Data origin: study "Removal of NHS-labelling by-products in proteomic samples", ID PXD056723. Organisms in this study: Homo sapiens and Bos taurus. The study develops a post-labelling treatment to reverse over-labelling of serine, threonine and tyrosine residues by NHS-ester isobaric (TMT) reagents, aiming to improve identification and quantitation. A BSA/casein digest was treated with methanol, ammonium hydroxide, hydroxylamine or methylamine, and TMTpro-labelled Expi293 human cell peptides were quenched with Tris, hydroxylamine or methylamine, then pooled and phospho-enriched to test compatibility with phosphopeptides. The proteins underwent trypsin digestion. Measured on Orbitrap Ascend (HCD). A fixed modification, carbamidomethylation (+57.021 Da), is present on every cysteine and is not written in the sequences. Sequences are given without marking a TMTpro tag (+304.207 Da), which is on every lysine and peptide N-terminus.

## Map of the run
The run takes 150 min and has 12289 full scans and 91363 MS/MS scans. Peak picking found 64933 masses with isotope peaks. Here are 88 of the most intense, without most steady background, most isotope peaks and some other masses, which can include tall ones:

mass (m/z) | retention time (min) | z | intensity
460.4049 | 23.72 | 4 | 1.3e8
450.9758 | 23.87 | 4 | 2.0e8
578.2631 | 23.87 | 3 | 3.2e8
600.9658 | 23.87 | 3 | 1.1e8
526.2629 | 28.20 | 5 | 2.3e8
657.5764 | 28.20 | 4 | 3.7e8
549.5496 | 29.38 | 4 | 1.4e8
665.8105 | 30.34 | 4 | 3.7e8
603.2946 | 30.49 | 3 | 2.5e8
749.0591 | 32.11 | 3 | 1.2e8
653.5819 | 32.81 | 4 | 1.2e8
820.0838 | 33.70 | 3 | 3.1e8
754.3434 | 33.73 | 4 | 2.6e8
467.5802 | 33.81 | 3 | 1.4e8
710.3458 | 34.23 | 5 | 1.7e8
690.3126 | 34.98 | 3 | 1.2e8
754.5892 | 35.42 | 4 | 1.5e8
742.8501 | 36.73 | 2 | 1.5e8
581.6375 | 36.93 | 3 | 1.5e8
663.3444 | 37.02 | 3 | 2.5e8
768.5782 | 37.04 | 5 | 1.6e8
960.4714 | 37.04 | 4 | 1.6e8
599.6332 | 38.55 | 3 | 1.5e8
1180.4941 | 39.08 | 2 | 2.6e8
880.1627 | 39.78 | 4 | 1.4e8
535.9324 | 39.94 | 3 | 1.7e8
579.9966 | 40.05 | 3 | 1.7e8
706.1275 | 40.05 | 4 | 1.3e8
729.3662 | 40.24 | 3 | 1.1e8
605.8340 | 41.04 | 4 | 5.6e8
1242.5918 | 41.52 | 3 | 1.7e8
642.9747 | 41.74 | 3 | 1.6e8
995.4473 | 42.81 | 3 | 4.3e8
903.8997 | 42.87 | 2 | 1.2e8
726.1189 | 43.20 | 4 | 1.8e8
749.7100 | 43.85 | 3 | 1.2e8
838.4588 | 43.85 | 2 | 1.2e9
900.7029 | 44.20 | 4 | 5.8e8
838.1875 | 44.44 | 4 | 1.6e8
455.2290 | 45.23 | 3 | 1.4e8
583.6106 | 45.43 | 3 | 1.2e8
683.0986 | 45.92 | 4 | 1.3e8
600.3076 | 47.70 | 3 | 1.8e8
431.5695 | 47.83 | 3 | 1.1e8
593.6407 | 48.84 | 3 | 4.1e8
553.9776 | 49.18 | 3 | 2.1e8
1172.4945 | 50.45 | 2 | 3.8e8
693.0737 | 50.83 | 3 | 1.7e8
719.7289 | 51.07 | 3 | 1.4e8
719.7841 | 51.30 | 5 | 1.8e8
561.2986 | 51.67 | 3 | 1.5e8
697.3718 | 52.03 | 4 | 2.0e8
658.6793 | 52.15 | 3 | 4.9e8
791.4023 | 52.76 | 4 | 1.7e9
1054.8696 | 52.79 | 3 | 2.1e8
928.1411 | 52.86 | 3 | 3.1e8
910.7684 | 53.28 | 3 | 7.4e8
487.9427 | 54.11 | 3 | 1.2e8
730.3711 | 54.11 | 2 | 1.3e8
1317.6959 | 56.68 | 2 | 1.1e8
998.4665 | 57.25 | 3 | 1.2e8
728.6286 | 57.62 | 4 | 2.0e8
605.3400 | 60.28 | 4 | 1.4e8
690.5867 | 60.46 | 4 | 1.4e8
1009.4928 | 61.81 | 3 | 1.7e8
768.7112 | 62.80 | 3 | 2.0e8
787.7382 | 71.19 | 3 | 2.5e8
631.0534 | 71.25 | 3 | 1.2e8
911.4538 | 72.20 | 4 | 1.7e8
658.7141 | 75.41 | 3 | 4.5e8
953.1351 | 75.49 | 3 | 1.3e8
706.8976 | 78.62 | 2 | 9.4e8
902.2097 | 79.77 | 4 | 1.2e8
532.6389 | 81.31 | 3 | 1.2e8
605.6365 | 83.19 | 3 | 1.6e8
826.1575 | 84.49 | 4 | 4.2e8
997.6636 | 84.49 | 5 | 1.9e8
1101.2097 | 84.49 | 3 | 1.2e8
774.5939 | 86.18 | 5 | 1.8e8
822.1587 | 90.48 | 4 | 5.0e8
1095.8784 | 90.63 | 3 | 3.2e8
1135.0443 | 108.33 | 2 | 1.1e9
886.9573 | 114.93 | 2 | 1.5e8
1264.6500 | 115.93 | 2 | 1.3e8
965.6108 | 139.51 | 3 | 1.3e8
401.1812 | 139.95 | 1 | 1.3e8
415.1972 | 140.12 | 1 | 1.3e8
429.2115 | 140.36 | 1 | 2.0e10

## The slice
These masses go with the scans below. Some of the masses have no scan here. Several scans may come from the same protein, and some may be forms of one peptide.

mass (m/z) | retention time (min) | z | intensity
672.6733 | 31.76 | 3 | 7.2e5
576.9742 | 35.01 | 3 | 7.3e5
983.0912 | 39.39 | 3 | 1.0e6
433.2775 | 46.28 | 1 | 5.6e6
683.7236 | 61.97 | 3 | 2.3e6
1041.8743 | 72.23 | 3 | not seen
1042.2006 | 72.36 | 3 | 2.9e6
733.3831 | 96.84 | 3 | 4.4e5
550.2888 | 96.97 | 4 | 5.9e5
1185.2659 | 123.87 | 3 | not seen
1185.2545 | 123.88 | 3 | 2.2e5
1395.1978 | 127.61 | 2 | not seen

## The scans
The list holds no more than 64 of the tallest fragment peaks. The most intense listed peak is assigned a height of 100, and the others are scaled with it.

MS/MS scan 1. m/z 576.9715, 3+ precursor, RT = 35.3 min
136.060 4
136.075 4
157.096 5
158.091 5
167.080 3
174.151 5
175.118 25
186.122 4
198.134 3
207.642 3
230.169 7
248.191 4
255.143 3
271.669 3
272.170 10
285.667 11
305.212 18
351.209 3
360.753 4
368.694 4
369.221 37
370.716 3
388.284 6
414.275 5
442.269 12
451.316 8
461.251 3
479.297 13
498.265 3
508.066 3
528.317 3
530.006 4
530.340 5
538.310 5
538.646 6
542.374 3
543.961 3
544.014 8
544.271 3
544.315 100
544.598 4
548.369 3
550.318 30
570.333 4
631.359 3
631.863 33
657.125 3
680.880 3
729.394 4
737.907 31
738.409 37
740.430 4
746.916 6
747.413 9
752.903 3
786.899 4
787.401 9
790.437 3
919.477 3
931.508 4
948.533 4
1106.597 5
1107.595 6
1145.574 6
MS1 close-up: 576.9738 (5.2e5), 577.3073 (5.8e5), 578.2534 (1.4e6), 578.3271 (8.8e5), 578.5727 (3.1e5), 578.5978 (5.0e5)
Possible sequences:
#1 HQLGPSLRS(+79.97)PPR (confidence 95%)
From: Lysine-specific demethylase 2B (KDM2B, Q8NHM5)
Identified fragments:
136.060 4 unknown
136.075 4 unknown
157.096 5 unknown
158.091 5 y1-NH3
167.080 3 unknown
174.151 5 unknown
175.118 25 y1
186.122 4 unknown
198.134 3 unknown
207.642 3 unknown
230.169 7 unknown
248.191 4 unknown
255.143 3 y2-NH3
271.669 3 unknown
272.170 10 y2
285.667 11 b2++
305.212 18 tag ion
351.209 3 y3-H2O
360.753 4 unknown
368.694 4 unknown
369.221 37 y3
370.716 3 b4++
388.284 6 unknown
414.275 5 a1
442.269 12 b1
451.316 8 unknown
461.251 3 unknown
479.297 13 unknown
498.265 3 unknown
508.066 3 unknown
528.317 3 unknown
530.006 4 unknown
530.340 5 unknown
538.310 5 unknown
538.646 6 unknown
542.374 3 unknown
543.961 3 unknown
544.014 8 unknown
544.271 3 unknown
544.315 100 prec-H3PO4+++
544.598 4 unknown
548.369 3 unknown
550.318 30 unknown
570.333 4 b2
631.359 3 unknown
631.863 33 b9-H3PO4++
657.125 3 unknown
680.880 3 unknown
729.394 4 unknown
737.907 31 unknown
738.409 37 unknown
740.430 4 b4
746.916 6 unknown
747.413 9 unknown
752.903 3 unknown
786.899 4 unknown
787.401 9 unknown
790.437 3 unknown
919.477 3 unknown
931.508 4 unknown
948.533 4 y9-H3PO4
1106.597 5 unknown
1107.595 6 unknown
1145.574 6 unknown

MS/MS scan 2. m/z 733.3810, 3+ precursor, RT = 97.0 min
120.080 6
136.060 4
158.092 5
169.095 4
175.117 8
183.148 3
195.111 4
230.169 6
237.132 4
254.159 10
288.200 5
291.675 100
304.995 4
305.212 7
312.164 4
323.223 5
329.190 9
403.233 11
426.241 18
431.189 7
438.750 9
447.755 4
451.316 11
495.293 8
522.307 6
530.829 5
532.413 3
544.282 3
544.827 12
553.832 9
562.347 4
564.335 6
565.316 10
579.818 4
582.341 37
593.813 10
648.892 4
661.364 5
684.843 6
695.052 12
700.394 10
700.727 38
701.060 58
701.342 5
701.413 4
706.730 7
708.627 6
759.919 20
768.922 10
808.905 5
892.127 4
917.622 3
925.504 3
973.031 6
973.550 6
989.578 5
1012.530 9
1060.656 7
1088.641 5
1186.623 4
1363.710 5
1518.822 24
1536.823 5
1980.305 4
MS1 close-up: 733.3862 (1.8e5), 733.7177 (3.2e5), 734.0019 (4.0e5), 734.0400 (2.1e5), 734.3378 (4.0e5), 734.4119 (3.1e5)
Possible sequences:
#1 RQFS(+79.97)ALVPAFDPRPGR (confidence 90%)
From: E3 ubiquitin-protein ligase HECTD1 (HECTD1, Q9ULT8)
Identified fragments:
120.080 6 immonium F
136.060 4 unknown
158.092 5 y1-NH3
169.095 4 int(PA)
175.117 8 y1
183.148 3 unknown
195.111 4 unknown
230.169 6 unknown
237.132 4 unknown
254.159 10 int(PR)
288.200 5 unknown
291.675 100 y5++
304.995 4 unknown
305.212 7 tag ion
312.164 4 y3-NH3
323.223 5 unknown
329.190 9 y3
403.233 11 b4-H3PO4++
426.241 18 unknown
431.189 7 int(PAFD)
438.750 9 b5-H3PO4++
447.755 4 unknown
451.316 11 unknown
495.293 8 b6-H3PO4++
522.307 6 unknown
530.829 5 unknown
532.413 3 unknown
544.282 3 b6++
544.827 12 b7-H3PO4++
553.832 9 unknown
562.347 4 unknown
564.335 6 unknown
565.316 10 y5-NH3
579.818 4 unknown
582.341 37 y5
593.813 10 b7++
648.892 4 unknown
661.364 5 unknown
684.843 6 unknown
695.052 12 unknown
700.394 10 unknown
700.727 38 prec-H3PO4+++
701.060 58 prec-H3PO4+++ 13C
701.342 5 unknown
701.413 4 unknown
706.730 7 unknown
708.627 6 unknown
759.919 20 b11-H3PO4++
768.922 10 unknown
808.905 5 b11++
892.127 4 unknown
917.622 3 unknown
925.504 3 unknown
973.031 6 unknown
973.550 6 unknown
989.578 5 b6-H3PO4
1012.530 9 y9
1060.656 7 unknown
1088.641 5 b7-H3PO4
1186.623 4 b7
1363.710 5 unknown
1518.822 24 b11-H3PO4
1536.823 5 unknown
1980.305 4 unknown

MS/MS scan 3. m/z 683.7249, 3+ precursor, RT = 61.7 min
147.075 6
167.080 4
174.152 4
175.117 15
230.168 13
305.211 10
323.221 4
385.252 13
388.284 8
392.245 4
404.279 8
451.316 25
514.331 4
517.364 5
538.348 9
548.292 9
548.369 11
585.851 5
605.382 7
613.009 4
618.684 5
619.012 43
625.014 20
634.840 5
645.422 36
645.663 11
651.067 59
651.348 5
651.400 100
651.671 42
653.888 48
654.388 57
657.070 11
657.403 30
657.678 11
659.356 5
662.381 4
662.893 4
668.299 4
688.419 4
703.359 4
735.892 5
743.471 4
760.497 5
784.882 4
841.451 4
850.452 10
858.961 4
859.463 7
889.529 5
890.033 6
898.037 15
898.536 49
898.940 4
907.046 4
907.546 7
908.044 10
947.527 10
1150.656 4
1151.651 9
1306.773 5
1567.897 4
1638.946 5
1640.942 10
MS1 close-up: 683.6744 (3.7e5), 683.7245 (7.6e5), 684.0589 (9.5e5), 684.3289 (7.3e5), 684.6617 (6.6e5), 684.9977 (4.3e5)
Possible sequences:
#1 VISRPPPSVS(+79.97)PPK (confidence 85%)
#2 VISRPPPS(+79.97)VSPPK (confidence 15%)
These differ only in where the modification sits.
From: Lysine-specific demethylase 2B (KDM2B, Q8NHM5)
Identified fragments (first sequence):
147.075 6 unknown
167.080 4 unknown
174.152 4 unknown
175.117 15 unknown
230.168 13 unknown
305.211 10 tag ion
323.221 4 unknown
385.252 13 unknown
388.284 8 unknown
392.245 4 unknown
404.279 8 b1
451.316 25 y1
514.331 4 unknown
517.364 5 b2
538.348 9 unknown
548.292 9 y7++
548.369 11 y2
585.851 5 unknown
605.382 7 unknown
613.009 4 unknown
618.684 5 unknown
619.012 43 unknown
625.014 20 unknown
634.840 5 unknown
645.422 36 y3
645.663 11 unknown
651.067 59 prec-H3PO4+++
651.348 5 unknown
651.400 100 prec-H3PO4+++ 13C
651.671 42 unknown
653.888 48 b10-H3PO4++
654.388 57 b10-H3PO4++ 13C
657.070 11 unknown
657.403 30 unknown
657.678 11 unknown
659.356 5 unknown
662.381 4 unknown
662.893 4 unknown
668.299 4 unknown
688.419 4 unknown
703.359 4 unknown
735.892 5 unknown
743.471 4 b4-NH3
760.497 5 b4
784.882 4 unknown
841.451 4 unknown
850.452 10 unknown
858.961 4 unknown
859.463 7 unknown
889.529 5 unknown
890.033 6 unknown
898.037 15 unknown
898.536 49 unknown
898.940 4 unknown
907.046 4 unknown
907.546 7 unknown
908.044 10 unknown
947.527 10 unknown
1150.656 4 unknown
1151.651 9 unknown
1306.773 5 b10-H3PO4
1567.897 4 unknown
1638.946 5 unknown
1640.942 10 unknown

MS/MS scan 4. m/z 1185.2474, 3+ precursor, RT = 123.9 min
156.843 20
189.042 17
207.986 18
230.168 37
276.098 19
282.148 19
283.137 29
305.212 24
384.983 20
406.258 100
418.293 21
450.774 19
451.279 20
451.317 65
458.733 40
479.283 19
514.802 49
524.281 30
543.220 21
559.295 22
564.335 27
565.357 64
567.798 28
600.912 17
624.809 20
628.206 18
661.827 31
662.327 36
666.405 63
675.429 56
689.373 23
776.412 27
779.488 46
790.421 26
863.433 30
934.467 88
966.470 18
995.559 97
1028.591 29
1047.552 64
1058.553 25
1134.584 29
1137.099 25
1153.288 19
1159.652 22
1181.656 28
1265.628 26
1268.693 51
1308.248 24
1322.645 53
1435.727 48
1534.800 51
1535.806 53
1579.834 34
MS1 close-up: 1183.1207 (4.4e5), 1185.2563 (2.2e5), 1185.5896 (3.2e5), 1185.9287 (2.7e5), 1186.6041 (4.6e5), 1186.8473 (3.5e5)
Possible sequences:
#1 TPGESSAISMGIVSVSS(+79.97)PDVSSVSELTNK (confidence 75%)
#2 TPGESSAISMGIVSVS(+79.97)SPDVSSVSELTNK (confidence 15%)
#3 TPGESSAISMGIVS(+79.97)VSSPDVSSVSELTNK (confidence 5%)
These differ only in where the modification sits.
From: E3 ubiquitin-protein ligase HECTD1 (HECTD1, Q9ULT8)
Identified fragments (first sequence):
156.843 20 unknown
189.042 17 unknown
207.986 18 unknown
230.168 37 unknown
276.098 19 int(SMG)
282.148 19 unknown
283.137 29 unknown
305.212 24 tag ion
384.983 20 unknown
406.258 100 b1
418.293 21 unknown
450.774 19 unknown
451.279 20 unknown
451.317 65 y1
458.733 40 unknown
479.283 19 unknown
514.802 49 unknown
524.281 30 unknown
543.220 21 unknown
559.295 22 unknown
564.335 27 unknown
565.357 64 y2
567.798 28 unknown
600.912 17 unknown
624.809 20 unknown
628.206 18 unknown
661.827 31 unknown
662.327 36 unknown
666.405 63 y3
675.429 56 unknown
689.373 23 b4
776.412 27 unknown
779.488 46 y4
790.421 26 y12++
863.433 30 b6
934.467 88 b7
966.470 18 unknown
995.559 97 y6
1028.591 29 unknown
1047.552 64 b8
1058.553 25 unknown
1134.584 29 b9
1137.099 25 unknown
1153.288 19 unknown
1159.652 22 unknown
1181.656 28 y8
1265.628 26 b10
1268.693 51 y9
1308.248 24 unknown
1322.645 53 b11
1435.727 48 b12
1534.800 51 b13
1535.806 53 b13 13C
1579.834 34 y12

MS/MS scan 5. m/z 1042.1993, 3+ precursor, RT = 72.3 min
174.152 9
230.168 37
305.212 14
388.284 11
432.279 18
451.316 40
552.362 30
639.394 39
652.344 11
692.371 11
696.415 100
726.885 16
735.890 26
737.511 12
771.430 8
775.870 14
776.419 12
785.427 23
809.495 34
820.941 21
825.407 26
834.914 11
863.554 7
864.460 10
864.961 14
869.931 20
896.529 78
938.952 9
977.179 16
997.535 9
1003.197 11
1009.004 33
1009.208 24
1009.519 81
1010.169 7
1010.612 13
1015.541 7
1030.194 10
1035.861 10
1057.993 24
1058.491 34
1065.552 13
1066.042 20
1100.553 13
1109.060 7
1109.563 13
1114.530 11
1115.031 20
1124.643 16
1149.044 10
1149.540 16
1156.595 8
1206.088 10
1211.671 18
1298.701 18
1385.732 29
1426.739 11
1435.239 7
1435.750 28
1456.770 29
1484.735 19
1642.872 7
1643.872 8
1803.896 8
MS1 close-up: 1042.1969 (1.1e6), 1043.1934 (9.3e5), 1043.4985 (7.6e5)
Possible sequences:
#1 KGS(+79.97)SSSVCSVASSSDISLGSTK picked at isotope +1 (confidence 80%)
#2 KGSSSS(+79.97)VCSVASSSDISLGSTK picked at isotope +1 (confidence 10%)
#3 KGSSS(+79.97)SVCSVASSSDISLGSTK picked at isotope +1 (confidence 5%)
These differ only in where the modification sits.
From: E3 ubiquitin-protein ligase HECTD1 (HECTD1, Q9ULT8)
Identified fragments (first sequence):
174.152 9 unknown
230.168 37 unknown
305.212 14 tag ion
388.284 11 unknown
432.279 18 b3-H3PO4++
451.316 40 y1
552.362 30 y2
639.394 39 y3
652.344 11 b7-H2O++
692.371 11 b8-H3PO4++
696.415 100 y4
726.885 16 unknown
735.890 26 b9-H3PO4++
737.511 12 b1
771.430 8 unknown
775.870 14 b9-H2O++
776.419 12 unknown
785.427 23 b10-H3PO4++
809.495 34 y5
820.941 21 b11-H3PO4++
825.407 26 b10-H2O++
834.914 11 unknown
863.554 7 b3-H3PO4
864.460 10 b12-H3PO4++
864.961 14 b12-H3PO4++ 13C
869.931 20 b11++
896.529 78 y6
938.952 9 unknown
977.179 16 unknown
997.535 9 unknown
1003.197 11 unknown
1009.004 33 b15-H3PO4++
1009.208 24 prec-H3PO4+++
1009.519 81 unknown
1010.169 7 unknown
1010.612 13 unknown
1015.541 7 unknown
1030.194 10 unknown
1035.861 10 prec-H2O+++
1057.993 24 b15++
1058.491 34 b15++ 13C
1065.552 13 b16-H3PO4++
1066.042 20 unknown
1100.553 13 unknown
1109.060 7 b17-H3PO4++
1109.563 13 b17-H3PO4++ 13C
1114.530 11 b16++
1115.031 20 b16++ 13C
1124.643 16 y8
1149.044 10 b17-H2O++
1149.540 16 b17-NH3++
1156.595 8 unknown
1206.088 10 unknown
1211.671 18 y9
1298.701 18 y10
1385.732 29 y11
1426.739 11 unknown
1435.239 7 unknown
1435.750 28 unknown
1456.770 29 y12
1484.735 19 unknown
1642.872 7 y14
1643.872 8 y14 13C
1803.896 8 unknown

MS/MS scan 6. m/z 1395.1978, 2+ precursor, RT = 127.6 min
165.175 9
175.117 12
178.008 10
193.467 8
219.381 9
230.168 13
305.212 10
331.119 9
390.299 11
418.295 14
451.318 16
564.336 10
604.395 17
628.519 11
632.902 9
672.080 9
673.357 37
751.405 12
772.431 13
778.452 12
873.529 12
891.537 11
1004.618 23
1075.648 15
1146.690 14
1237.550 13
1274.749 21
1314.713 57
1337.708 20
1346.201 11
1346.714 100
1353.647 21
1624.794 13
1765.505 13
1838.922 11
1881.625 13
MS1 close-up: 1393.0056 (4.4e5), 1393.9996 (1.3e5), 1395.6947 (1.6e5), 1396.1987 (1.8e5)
Possible sequences:
#1 LSVSSLLAAGAPM(+15.99)SSSAS(+79.97)VPNLSSR (confidence 30%)
#2 LSVSSLLAAGAPM(+15.99)SSS(+79.97)ASVPNLSSR (confidence 20%)
#3 LSVSSLLAAGAPM(+15.99)S(+79.97)SSASVPNLSSR (confidence 20%)
#4 LSVSSLLAAGAPM(+15.99)SS(+79.97)SASVPNLSSR (confidence 20%)
These differ only in where the modification sits.
From: E3 ubiquitin-protein ligase HECTD1 (HECTD1, Q9ULT8)
Identified fragments (first sequence):
165.175 9 unknown
175.117 12 y1
178.008 10 unknown
193.467 8 unknown
219.381 9 unknown
230.168 13 unknown
305.212 10 tag ion
331.119 9 unknown
390.299 11 a1
418.295 14 b1
451.318 16 unknown
564.336 10 unknown
604.395 17 b3
628.519 11 unknown
632.902 9 unknown
672.080 9 unknown
673.357 37 y6
751.405 12 unknown
772.431 13 y7
778.452 12 b5
873.529 12 b6-H2O
891.537 11 b6
1004.618 23 b7
1075.648 15 b8
1146.690 14 b9
1237.550 13 unknown
1274.749 21 b11
1314.713 57 unknown
1337.708 20 unknown
1346.201 11 prec-H3PO4++
1346.714 100 unknown
1353.647 21 unknown
1624.794 13 unknown
1765.505 13 unknown
1838.922 11 unknown
1881.625 13 unknown

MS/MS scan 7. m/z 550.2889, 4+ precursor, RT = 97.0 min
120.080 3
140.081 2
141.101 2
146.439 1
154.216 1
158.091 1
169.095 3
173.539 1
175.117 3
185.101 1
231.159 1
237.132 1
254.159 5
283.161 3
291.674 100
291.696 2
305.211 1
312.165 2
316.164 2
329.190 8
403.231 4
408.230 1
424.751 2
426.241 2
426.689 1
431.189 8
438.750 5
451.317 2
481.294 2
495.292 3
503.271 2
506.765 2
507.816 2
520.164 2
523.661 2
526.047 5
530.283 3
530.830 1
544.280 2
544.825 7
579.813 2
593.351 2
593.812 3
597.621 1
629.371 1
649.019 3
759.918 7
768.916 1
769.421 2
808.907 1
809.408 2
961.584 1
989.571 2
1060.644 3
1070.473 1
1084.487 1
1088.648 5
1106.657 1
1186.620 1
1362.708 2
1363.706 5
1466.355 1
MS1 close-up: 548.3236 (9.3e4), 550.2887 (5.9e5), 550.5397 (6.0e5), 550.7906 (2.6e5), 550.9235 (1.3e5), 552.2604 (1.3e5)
The same neutral mass as scan 2, at another charge and at about the same time. Recurring here: scan 2's b6++, b7, b7++, b11++, y1, y3 and y5++.
Possible sequences:
#1 RQFS(+79.97)ALVPAFDPRPGR (confidence 99%)
From: E3 ubiquitin-protein ligase HECTD1 (HECTD1, Q9ULT8)
Identified fragments:
120.080 3 immonium F
140.081 2 unknown
141.101 2 int(PA-CO)
146.439 1 unknown
154.216 1 unknown
158.091 1 y1-NH3
169.095 3 int(PA)
173.539 1 unknown
175.117 3 y1
185.101 1 unknown
231.159 1 b1++
237.132 1 unknown
254.159 5 int(PR)
283.161 3 y5-NH3++
291.674 100 y5++
291.696 2 unknown
305.211 1 tag ion
312.165 2 y3-NH3
316.164 2 int(PAF)
329.190 8 y3
403.231 4 b4-H3PO4++
408.230 1 int(PRPG)
424.751 2 unknown
426.241 2 unknown
426.689 1 unknown
431.189 8 int(PAFD)
438.750 5 b5-H3PO4++
451.317 2 unknown
481.294 2 unknown
495.292 3 b6-H3PO4++
503.271 2 unknown
506.765 2 y9++
507.816 2 unknown
520.164 2 unknown
523.661 2 unknown
526.047 5 unknown
530.283 3 unknown
530.830 1 unknown
544.280 2 b6++
544.825 7 b7-H3PO4++
579.813 2 unknown
593.351 2 b8-H3PO4++
593.812 3 b7++
597.621 1 unknown
629.371 1 unknown
649.019 3 unknown
759.918 7 b11-H3PO4++
768.916 1 unknown
769.421 2 unknown
808.907 1 b11++
809.408 2 b11++ 13C
961.584 1 unknown
989.571 2 b6-H3PO4
1060.644 3 unknown
1070.473 1 unknown
1084.487 1 unknown
1088.648 5 b7-H3PO4
1106.657 1 unknown
1186.620 1 b7
1362.708 2 unknown
1363.706 5 unknown
1466.355 1 unknown

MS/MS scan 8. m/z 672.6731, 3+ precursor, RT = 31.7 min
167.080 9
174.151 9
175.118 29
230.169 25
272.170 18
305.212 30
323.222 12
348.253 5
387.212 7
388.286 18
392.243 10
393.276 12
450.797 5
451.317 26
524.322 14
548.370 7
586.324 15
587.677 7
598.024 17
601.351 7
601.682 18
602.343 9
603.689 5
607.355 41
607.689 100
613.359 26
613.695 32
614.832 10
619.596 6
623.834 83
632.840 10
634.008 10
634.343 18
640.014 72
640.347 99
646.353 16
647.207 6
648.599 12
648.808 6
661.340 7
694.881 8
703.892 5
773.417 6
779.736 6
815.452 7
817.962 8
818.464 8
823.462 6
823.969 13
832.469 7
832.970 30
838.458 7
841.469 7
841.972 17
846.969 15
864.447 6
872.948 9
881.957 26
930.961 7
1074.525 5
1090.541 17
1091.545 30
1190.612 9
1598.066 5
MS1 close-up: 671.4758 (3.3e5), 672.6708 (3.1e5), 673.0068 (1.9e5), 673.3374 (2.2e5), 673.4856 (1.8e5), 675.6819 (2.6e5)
Possible sequences:
#1 SFYAESCFLFALTR (confidence 65%)
From: FAD-dependent oxidoreductase domain-containing protein 2 (FOXRED2, Q8IWF2), if the peptide is right
Identified fragments:
167.080 9 unknown
174.151 9 unknown
175.118 29 y1
230.169 25 unknown
272.170 18 unknown
305.212 30 unknown
323.222 12 unknown
348.253 5 unknown
387.212 7 unknown
388.286 18 unknown
392.243 10 b1
393.276 12 unknown
450.797 5 unknown
451.317 26 unknown
524.322 14 unknown
548.370 7 unknown
586.324 15 unknown
587.677 7 unknown
598.024 17 unknown
601.351 7 unknown
601.682 18 unknown
602.343 9 unknown
603.689 5 unknown
607.355 41 y5
607.689 100 unknown
613.359 26 unknown
613.695 32 unknown
614.832 10 unknown
619.596 6 unknown
623.834 83 unknown
632.840 10 unknown
634.008 10 unknown
634.343 18 unknown
640.014 72 unknown
640.347 99 unknown
646.353 16 unknown
647.207 6 unknown
648.599 12 unknown
648.808 6 unknown
661.340 7 unknown
694.881 8 unknown
703.892 5 unknown
773.417 6 b4
779.736 6 unknown
815.452 7 unknown
817.962 8 unknown
818.464 8 unknown
823.462 6 unknown
823.969 13 unknown
832.469 7 unknown
832.970 30 unknown
838.458 7 unknown
841.469 7 unknown
841.972 17 unknown
846.969 15 unknown
864.447 6 unknown
872.948 9 unknown
881.957 26 unknown
930.961 7 unknown
1074.525 5 unknown
1090.541 17 unknown
1091.545 30 unknown
1190.612 9 unknown
1598.066 5 unknown

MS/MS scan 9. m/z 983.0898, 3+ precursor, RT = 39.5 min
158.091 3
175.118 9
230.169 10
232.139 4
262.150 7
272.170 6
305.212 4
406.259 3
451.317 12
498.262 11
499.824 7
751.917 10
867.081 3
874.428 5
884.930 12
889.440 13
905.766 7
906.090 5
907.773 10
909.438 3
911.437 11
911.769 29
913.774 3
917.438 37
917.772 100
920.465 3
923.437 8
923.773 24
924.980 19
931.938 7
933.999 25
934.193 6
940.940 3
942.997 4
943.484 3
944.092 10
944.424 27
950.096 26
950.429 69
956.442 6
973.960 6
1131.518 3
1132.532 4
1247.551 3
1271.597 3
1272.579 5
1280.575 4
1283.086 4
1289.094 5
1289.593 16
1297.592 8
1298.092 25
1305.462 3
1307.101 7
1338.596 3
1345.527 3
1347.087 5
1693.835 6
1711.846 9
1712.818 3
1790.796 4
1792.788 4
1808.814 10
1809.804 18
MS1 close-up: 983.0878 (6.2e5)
Possible sequences:
#1 TNATNNMNLS(+79.97)RSSS(+79.97)DNNTNTLGR picked at isotope +1 (confidence 30%)
#2 TNATNNMNLS(+79.97)RSS(+79.97)SDNNTNTLGR picked at isotope +1 (confidence 25%)
#3 TNATNNMNLS(+79.97)RS(+79.97)SSDNNTNTLGR picked at isotope +1 (confidence 20%)
These differ only in where the modification sits.
From: E3 ubiquitin-protein ligase HECTD1 (HECTD1, Q9ULT8), if the peptide is right
Identified fragments (first sequence):
158.091 3 y1-NH3
175.118 9 y1
230.169 10 unknown
232.139 4 y2
262.150 7 unknown
272.170 6 unknown
305.212 4 tag ion
406.259 3 b1
451.317 12 unknown
498.262 11 unknown
499.824 7 unknown
751.917 10 unknown
867.081 3 unknown
874.428 5 unknown
884.930 12 unknown
889.440 13 y8
905.766 7 unknown
906.090 5 unknown
907.773 10 unknown
909.438 3 unknown
911.437 11 unknown
911.769 29 unknown
913.774 3 unknown
917.438 37 unknown
917.772 100 unknown
920.465 3 b6
923.437 8 unknown
923.773 24 unknown
924.980 19 unknown
931.938 7 unknown
933.999 25 unknown
934.193 6 unknown
940.940 3 unknown
942.997 4 unknown
943.484 3 unknown
944.092 10 unknown
944.424 27 unknown
950.096 26 prec-H3PO4+++
950.429 69 prec-H3PO4+++ 13C
956.442 6 unknown
973.960 6 unknown
1131.518 3 unknown
1132.532 4 unknown
1247.551 3 y12-H3PO4
1271.597 3 unknown
1272.579 5 unknown
1280.575 4 unknown
1283.086 4 unknown
1289.094 5 unknown
1289.593 16 unknown
1297.592 8 unknown
1298.092 25 unknown
1305.462 3 unknown
1307.101 7 unknown
1338.596 3 unknown
1345.527 3 y12
1347.087 5 unknown
1693.835 6 unknown
1711.846 9 unknown
1712.818 3 unknown
1790.796 4 unknown
1792.788 4 unknown
1808.814 10 unknown
1809.804 18 unknown

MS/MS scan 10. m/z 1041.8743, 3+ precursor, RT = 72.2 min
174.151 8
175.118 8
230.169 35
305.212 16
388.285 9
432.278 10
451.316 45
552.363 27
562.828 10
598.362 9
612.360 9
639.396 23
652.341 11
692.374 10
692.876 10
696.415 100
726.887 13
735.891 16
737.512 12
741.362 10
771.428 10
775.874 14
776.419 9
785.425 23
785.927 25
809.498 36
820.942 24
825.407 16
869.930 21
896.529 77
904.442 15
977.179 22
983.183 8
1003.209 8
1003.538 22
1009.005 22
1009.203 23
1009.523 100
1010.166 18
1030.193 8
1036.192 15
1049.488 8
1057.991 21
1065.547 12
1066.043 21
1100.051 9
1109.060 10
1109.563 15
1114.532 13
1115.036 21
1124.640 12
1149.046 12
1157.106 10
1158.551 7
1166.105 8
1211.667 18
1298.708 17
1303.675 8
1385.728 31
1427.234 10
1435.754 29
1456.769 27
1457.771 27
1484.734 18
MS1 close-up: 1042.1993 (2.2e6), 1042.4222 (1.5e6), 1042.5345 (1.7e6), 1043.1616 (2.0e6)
Possible sequences:
#1 KGS(+79.97)SSSVCSVASSSDISLGSTK (confidence 75%)
#2 KGSSS(+79.97)SVCSVASSSDISLGSTK (confidence 10%)
#3 KGSS(+79.97)SSVCSVASSSDISLGSTK (confidence 5%)
#4 KGSSSS(+79.97)VCSVASSSDISLGSTK (confidence 5%)
These differ only in where the modification sits.
From: E3 ubiquitin-protein ligase HECTD1 (HECTD1, Q9ULT8)
Identified fragments (first sequence):
174.151 8 unknown
175.118 8 unknown
230.169 35 unknown
305.212 16 tag ion
388.285 9 unknown
432.278 10 b3-H3PO4++
451.316 45 y1
552.363 27 y2
562.828 10 y8++
598.362 9 unknown
612.360 9 b7-H3PO4++
639.396 23 y3
652.341 11 b7-H2O++
692.374 10 b8-H3PO4++
692.876 10 b8-H3PO4++ 13C
696.415 100 y4
726.887 13 unknown
735.891 16 b9-H3PO4++
737.512 12 b1
741.362 10 b8++
771.428 10 unknown
775.874 14 b9-H2O++
776.419 9 unknown
785.425 23 b10-H3PO4++
785.927 25 b10-H3PO4++ 13C
809.498 36 y5
820.942 24 b11-H3PO4++
825.407 16 b10-H2O++
869.930 21 b11++
896.529 77 y6
904.442 15 b12-H2O++
977.179 22 unknown
983.183 8 unknown
1003.209 8 unknown
1003.538 22 unknown
1009.005 22 b15-H3PO4++
1009.203 23 prec-H3PO4+++
1009.523 100 unknown
1010.166 18 unknown
1030.193 8 unknown
1036.192 15 prec-NH3+++
1049.488 8 unknown
1057.991 21 b15++
1065.547 12 b16-H3PO4++
1066.043 21 b16-H3PO4++ 13C
1100.051 9 unknown
1109.060 10 b17-H3PO4++
1109.563 15 b17-H3PO4++ 13C
1114.532 13 b16++
1115.036 21 b16++ 13C
1124.640 12 y8
1149.046 12 b17-H2O++
1157.106 10 unknown
1158.551 7 unknown
1166.105 8 unknown
1211.667 18 y9
1298.708 17 y10
1303.675 8 b7-H2O
1385.728 31 y11
1427.234 10 unknown
1435.754 29 unknown
1456.769 27 y12
1457.771 27 y12 13C
1484.734 18 unknown

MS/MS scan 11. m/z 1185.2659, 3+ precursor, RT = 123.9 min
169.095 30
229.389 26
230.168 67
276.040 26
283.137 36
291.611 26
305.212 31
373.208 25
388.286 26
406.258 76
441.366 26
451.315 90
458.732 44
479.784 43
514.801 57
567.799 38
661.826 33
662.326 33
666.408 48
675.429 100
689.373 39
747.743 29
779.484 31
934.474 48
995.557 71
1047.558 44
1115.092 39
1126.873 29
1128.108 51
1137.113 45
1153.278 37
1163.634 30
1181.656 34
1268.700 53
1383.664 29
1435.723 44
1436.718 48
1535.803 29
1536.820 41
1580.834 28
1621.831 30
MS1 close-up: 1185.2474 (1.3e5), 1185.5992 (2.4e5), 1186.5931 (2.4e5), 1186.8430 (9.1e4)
Possible sequences:
#1 TPGESSAISMGIVSVSS(+79.97)PDVSSVSELTNK (confidence 65%)
#2 TPGESSAISMGIVSVS(+79.97)SPDVSSVSELTNK (confidence 20%)
These differ only in where the modification sits.
From: E3 ubiquitin-protein ligase HECTD1 (HECTD1, Q9ULT8)
Identified fragments (first sequence):
169.095 30 unknown
229.389 26 unknown
230.168 67 unknown
276.040 26 unknown
283.137 36 unknown
291.611 26 unknown
305.212 31 tag ion
373.208 25 int(VSVS)
388.286 26 unknown
406.258 76 b1
441.366 26 unknown
451.315 90 y1
458.732 44 unknown
479.784 43 unknown
514.801 57 unknown
567.799 38 unknown
661.826 33 unknown
662.326 33 unknown
666.408 48 y3
675.429 100 unknown
689.373 39 b4
747.743 29 unknown
779.484 31 y4
934.474 48 b7
995.557 71 y6
1047.558 44 b8
1115.092 39 unknown
1126.873 29 unknown
1128.108 51 unknown
1137.113 45 unknown
1153.278 37 unknown
1163.634 30 y8-H2O
1181.656 34 y8
1268.700 53 y9
1383.664 29 unknown
1435.723 44 b12
1436.718 48 b12 13C
1535.803 29 unknown
1536.820 41 unknown
1580.834 28 unknown
1621.831 30 b14

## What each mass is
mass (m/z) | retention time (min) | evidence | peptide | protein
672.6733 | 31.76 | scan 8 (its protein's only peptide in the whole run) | SFYAESCFLFALTR (uncertain) | FOXRED2, if the peptide is right (rests on one peptide)
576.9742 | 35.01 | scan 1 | HQLGPSLRS(+79.97)PPR | KDM2B
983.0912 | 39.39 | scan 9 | TNATNNMNLS(+79.97)RSSS(+79.97)DNNTNTLGR picked at isotope +1 (only a guess) | HECTD1, if the peptide is right
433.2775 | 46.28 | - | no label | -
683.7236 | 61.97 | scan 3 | VISRPPPSVS(+79.97)PPK (site uncertain) | KDM2B
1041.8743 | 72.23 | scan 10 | KGS(+79.97)SSSVCSVASSSDISLGSTK (site uncertain) | HECTD1
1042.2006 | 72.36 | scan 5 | KGS(+79.97)SSSVCSVASSSDISLGSTK picked at isotope +1 (site uncertain) | HECTD1
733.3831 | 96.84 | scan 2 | RQFS(+79.97)ALVPAFDPRPGR | HECTD1
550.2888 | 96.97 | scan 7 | RQFS(+79.97)ALVPAFDPRPGR | HECTD1
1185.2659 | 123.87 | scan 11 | TPGESSAISMGIVSVSS(+79.97)PDVSSVSELTNK (site uncertain) | HECTD1
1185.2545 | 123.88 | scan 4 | TPGESSAISMGIVSVSS(+79.97)PDVSSVSELTNK (site uncertain) | HECTD1
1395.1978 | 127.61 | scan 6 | LSVSSLLAAGAPM(+15.99)SSSAS(+79.97)VPNLSSR (site uncertain) | HECTD1

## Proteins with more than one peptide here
- Scans 1 and 3: 2 peptides of Lysine-specific demethylase 2B (KDM2B, Q8NHM5). These scans cover residues 1010-1034 of its 1336 residues.
- Scans 2, 4, 5, 6, 7, 10 and 11: 4 peptides of E3 ubiquitin-protein ligase HECTD1 (HECTD1, Q9ULT8). These scans cover residues 1382-1403, 1472-1500, 1516-1540 and 1769-1784 of its 2610 residues. Scan 9 may belong here too.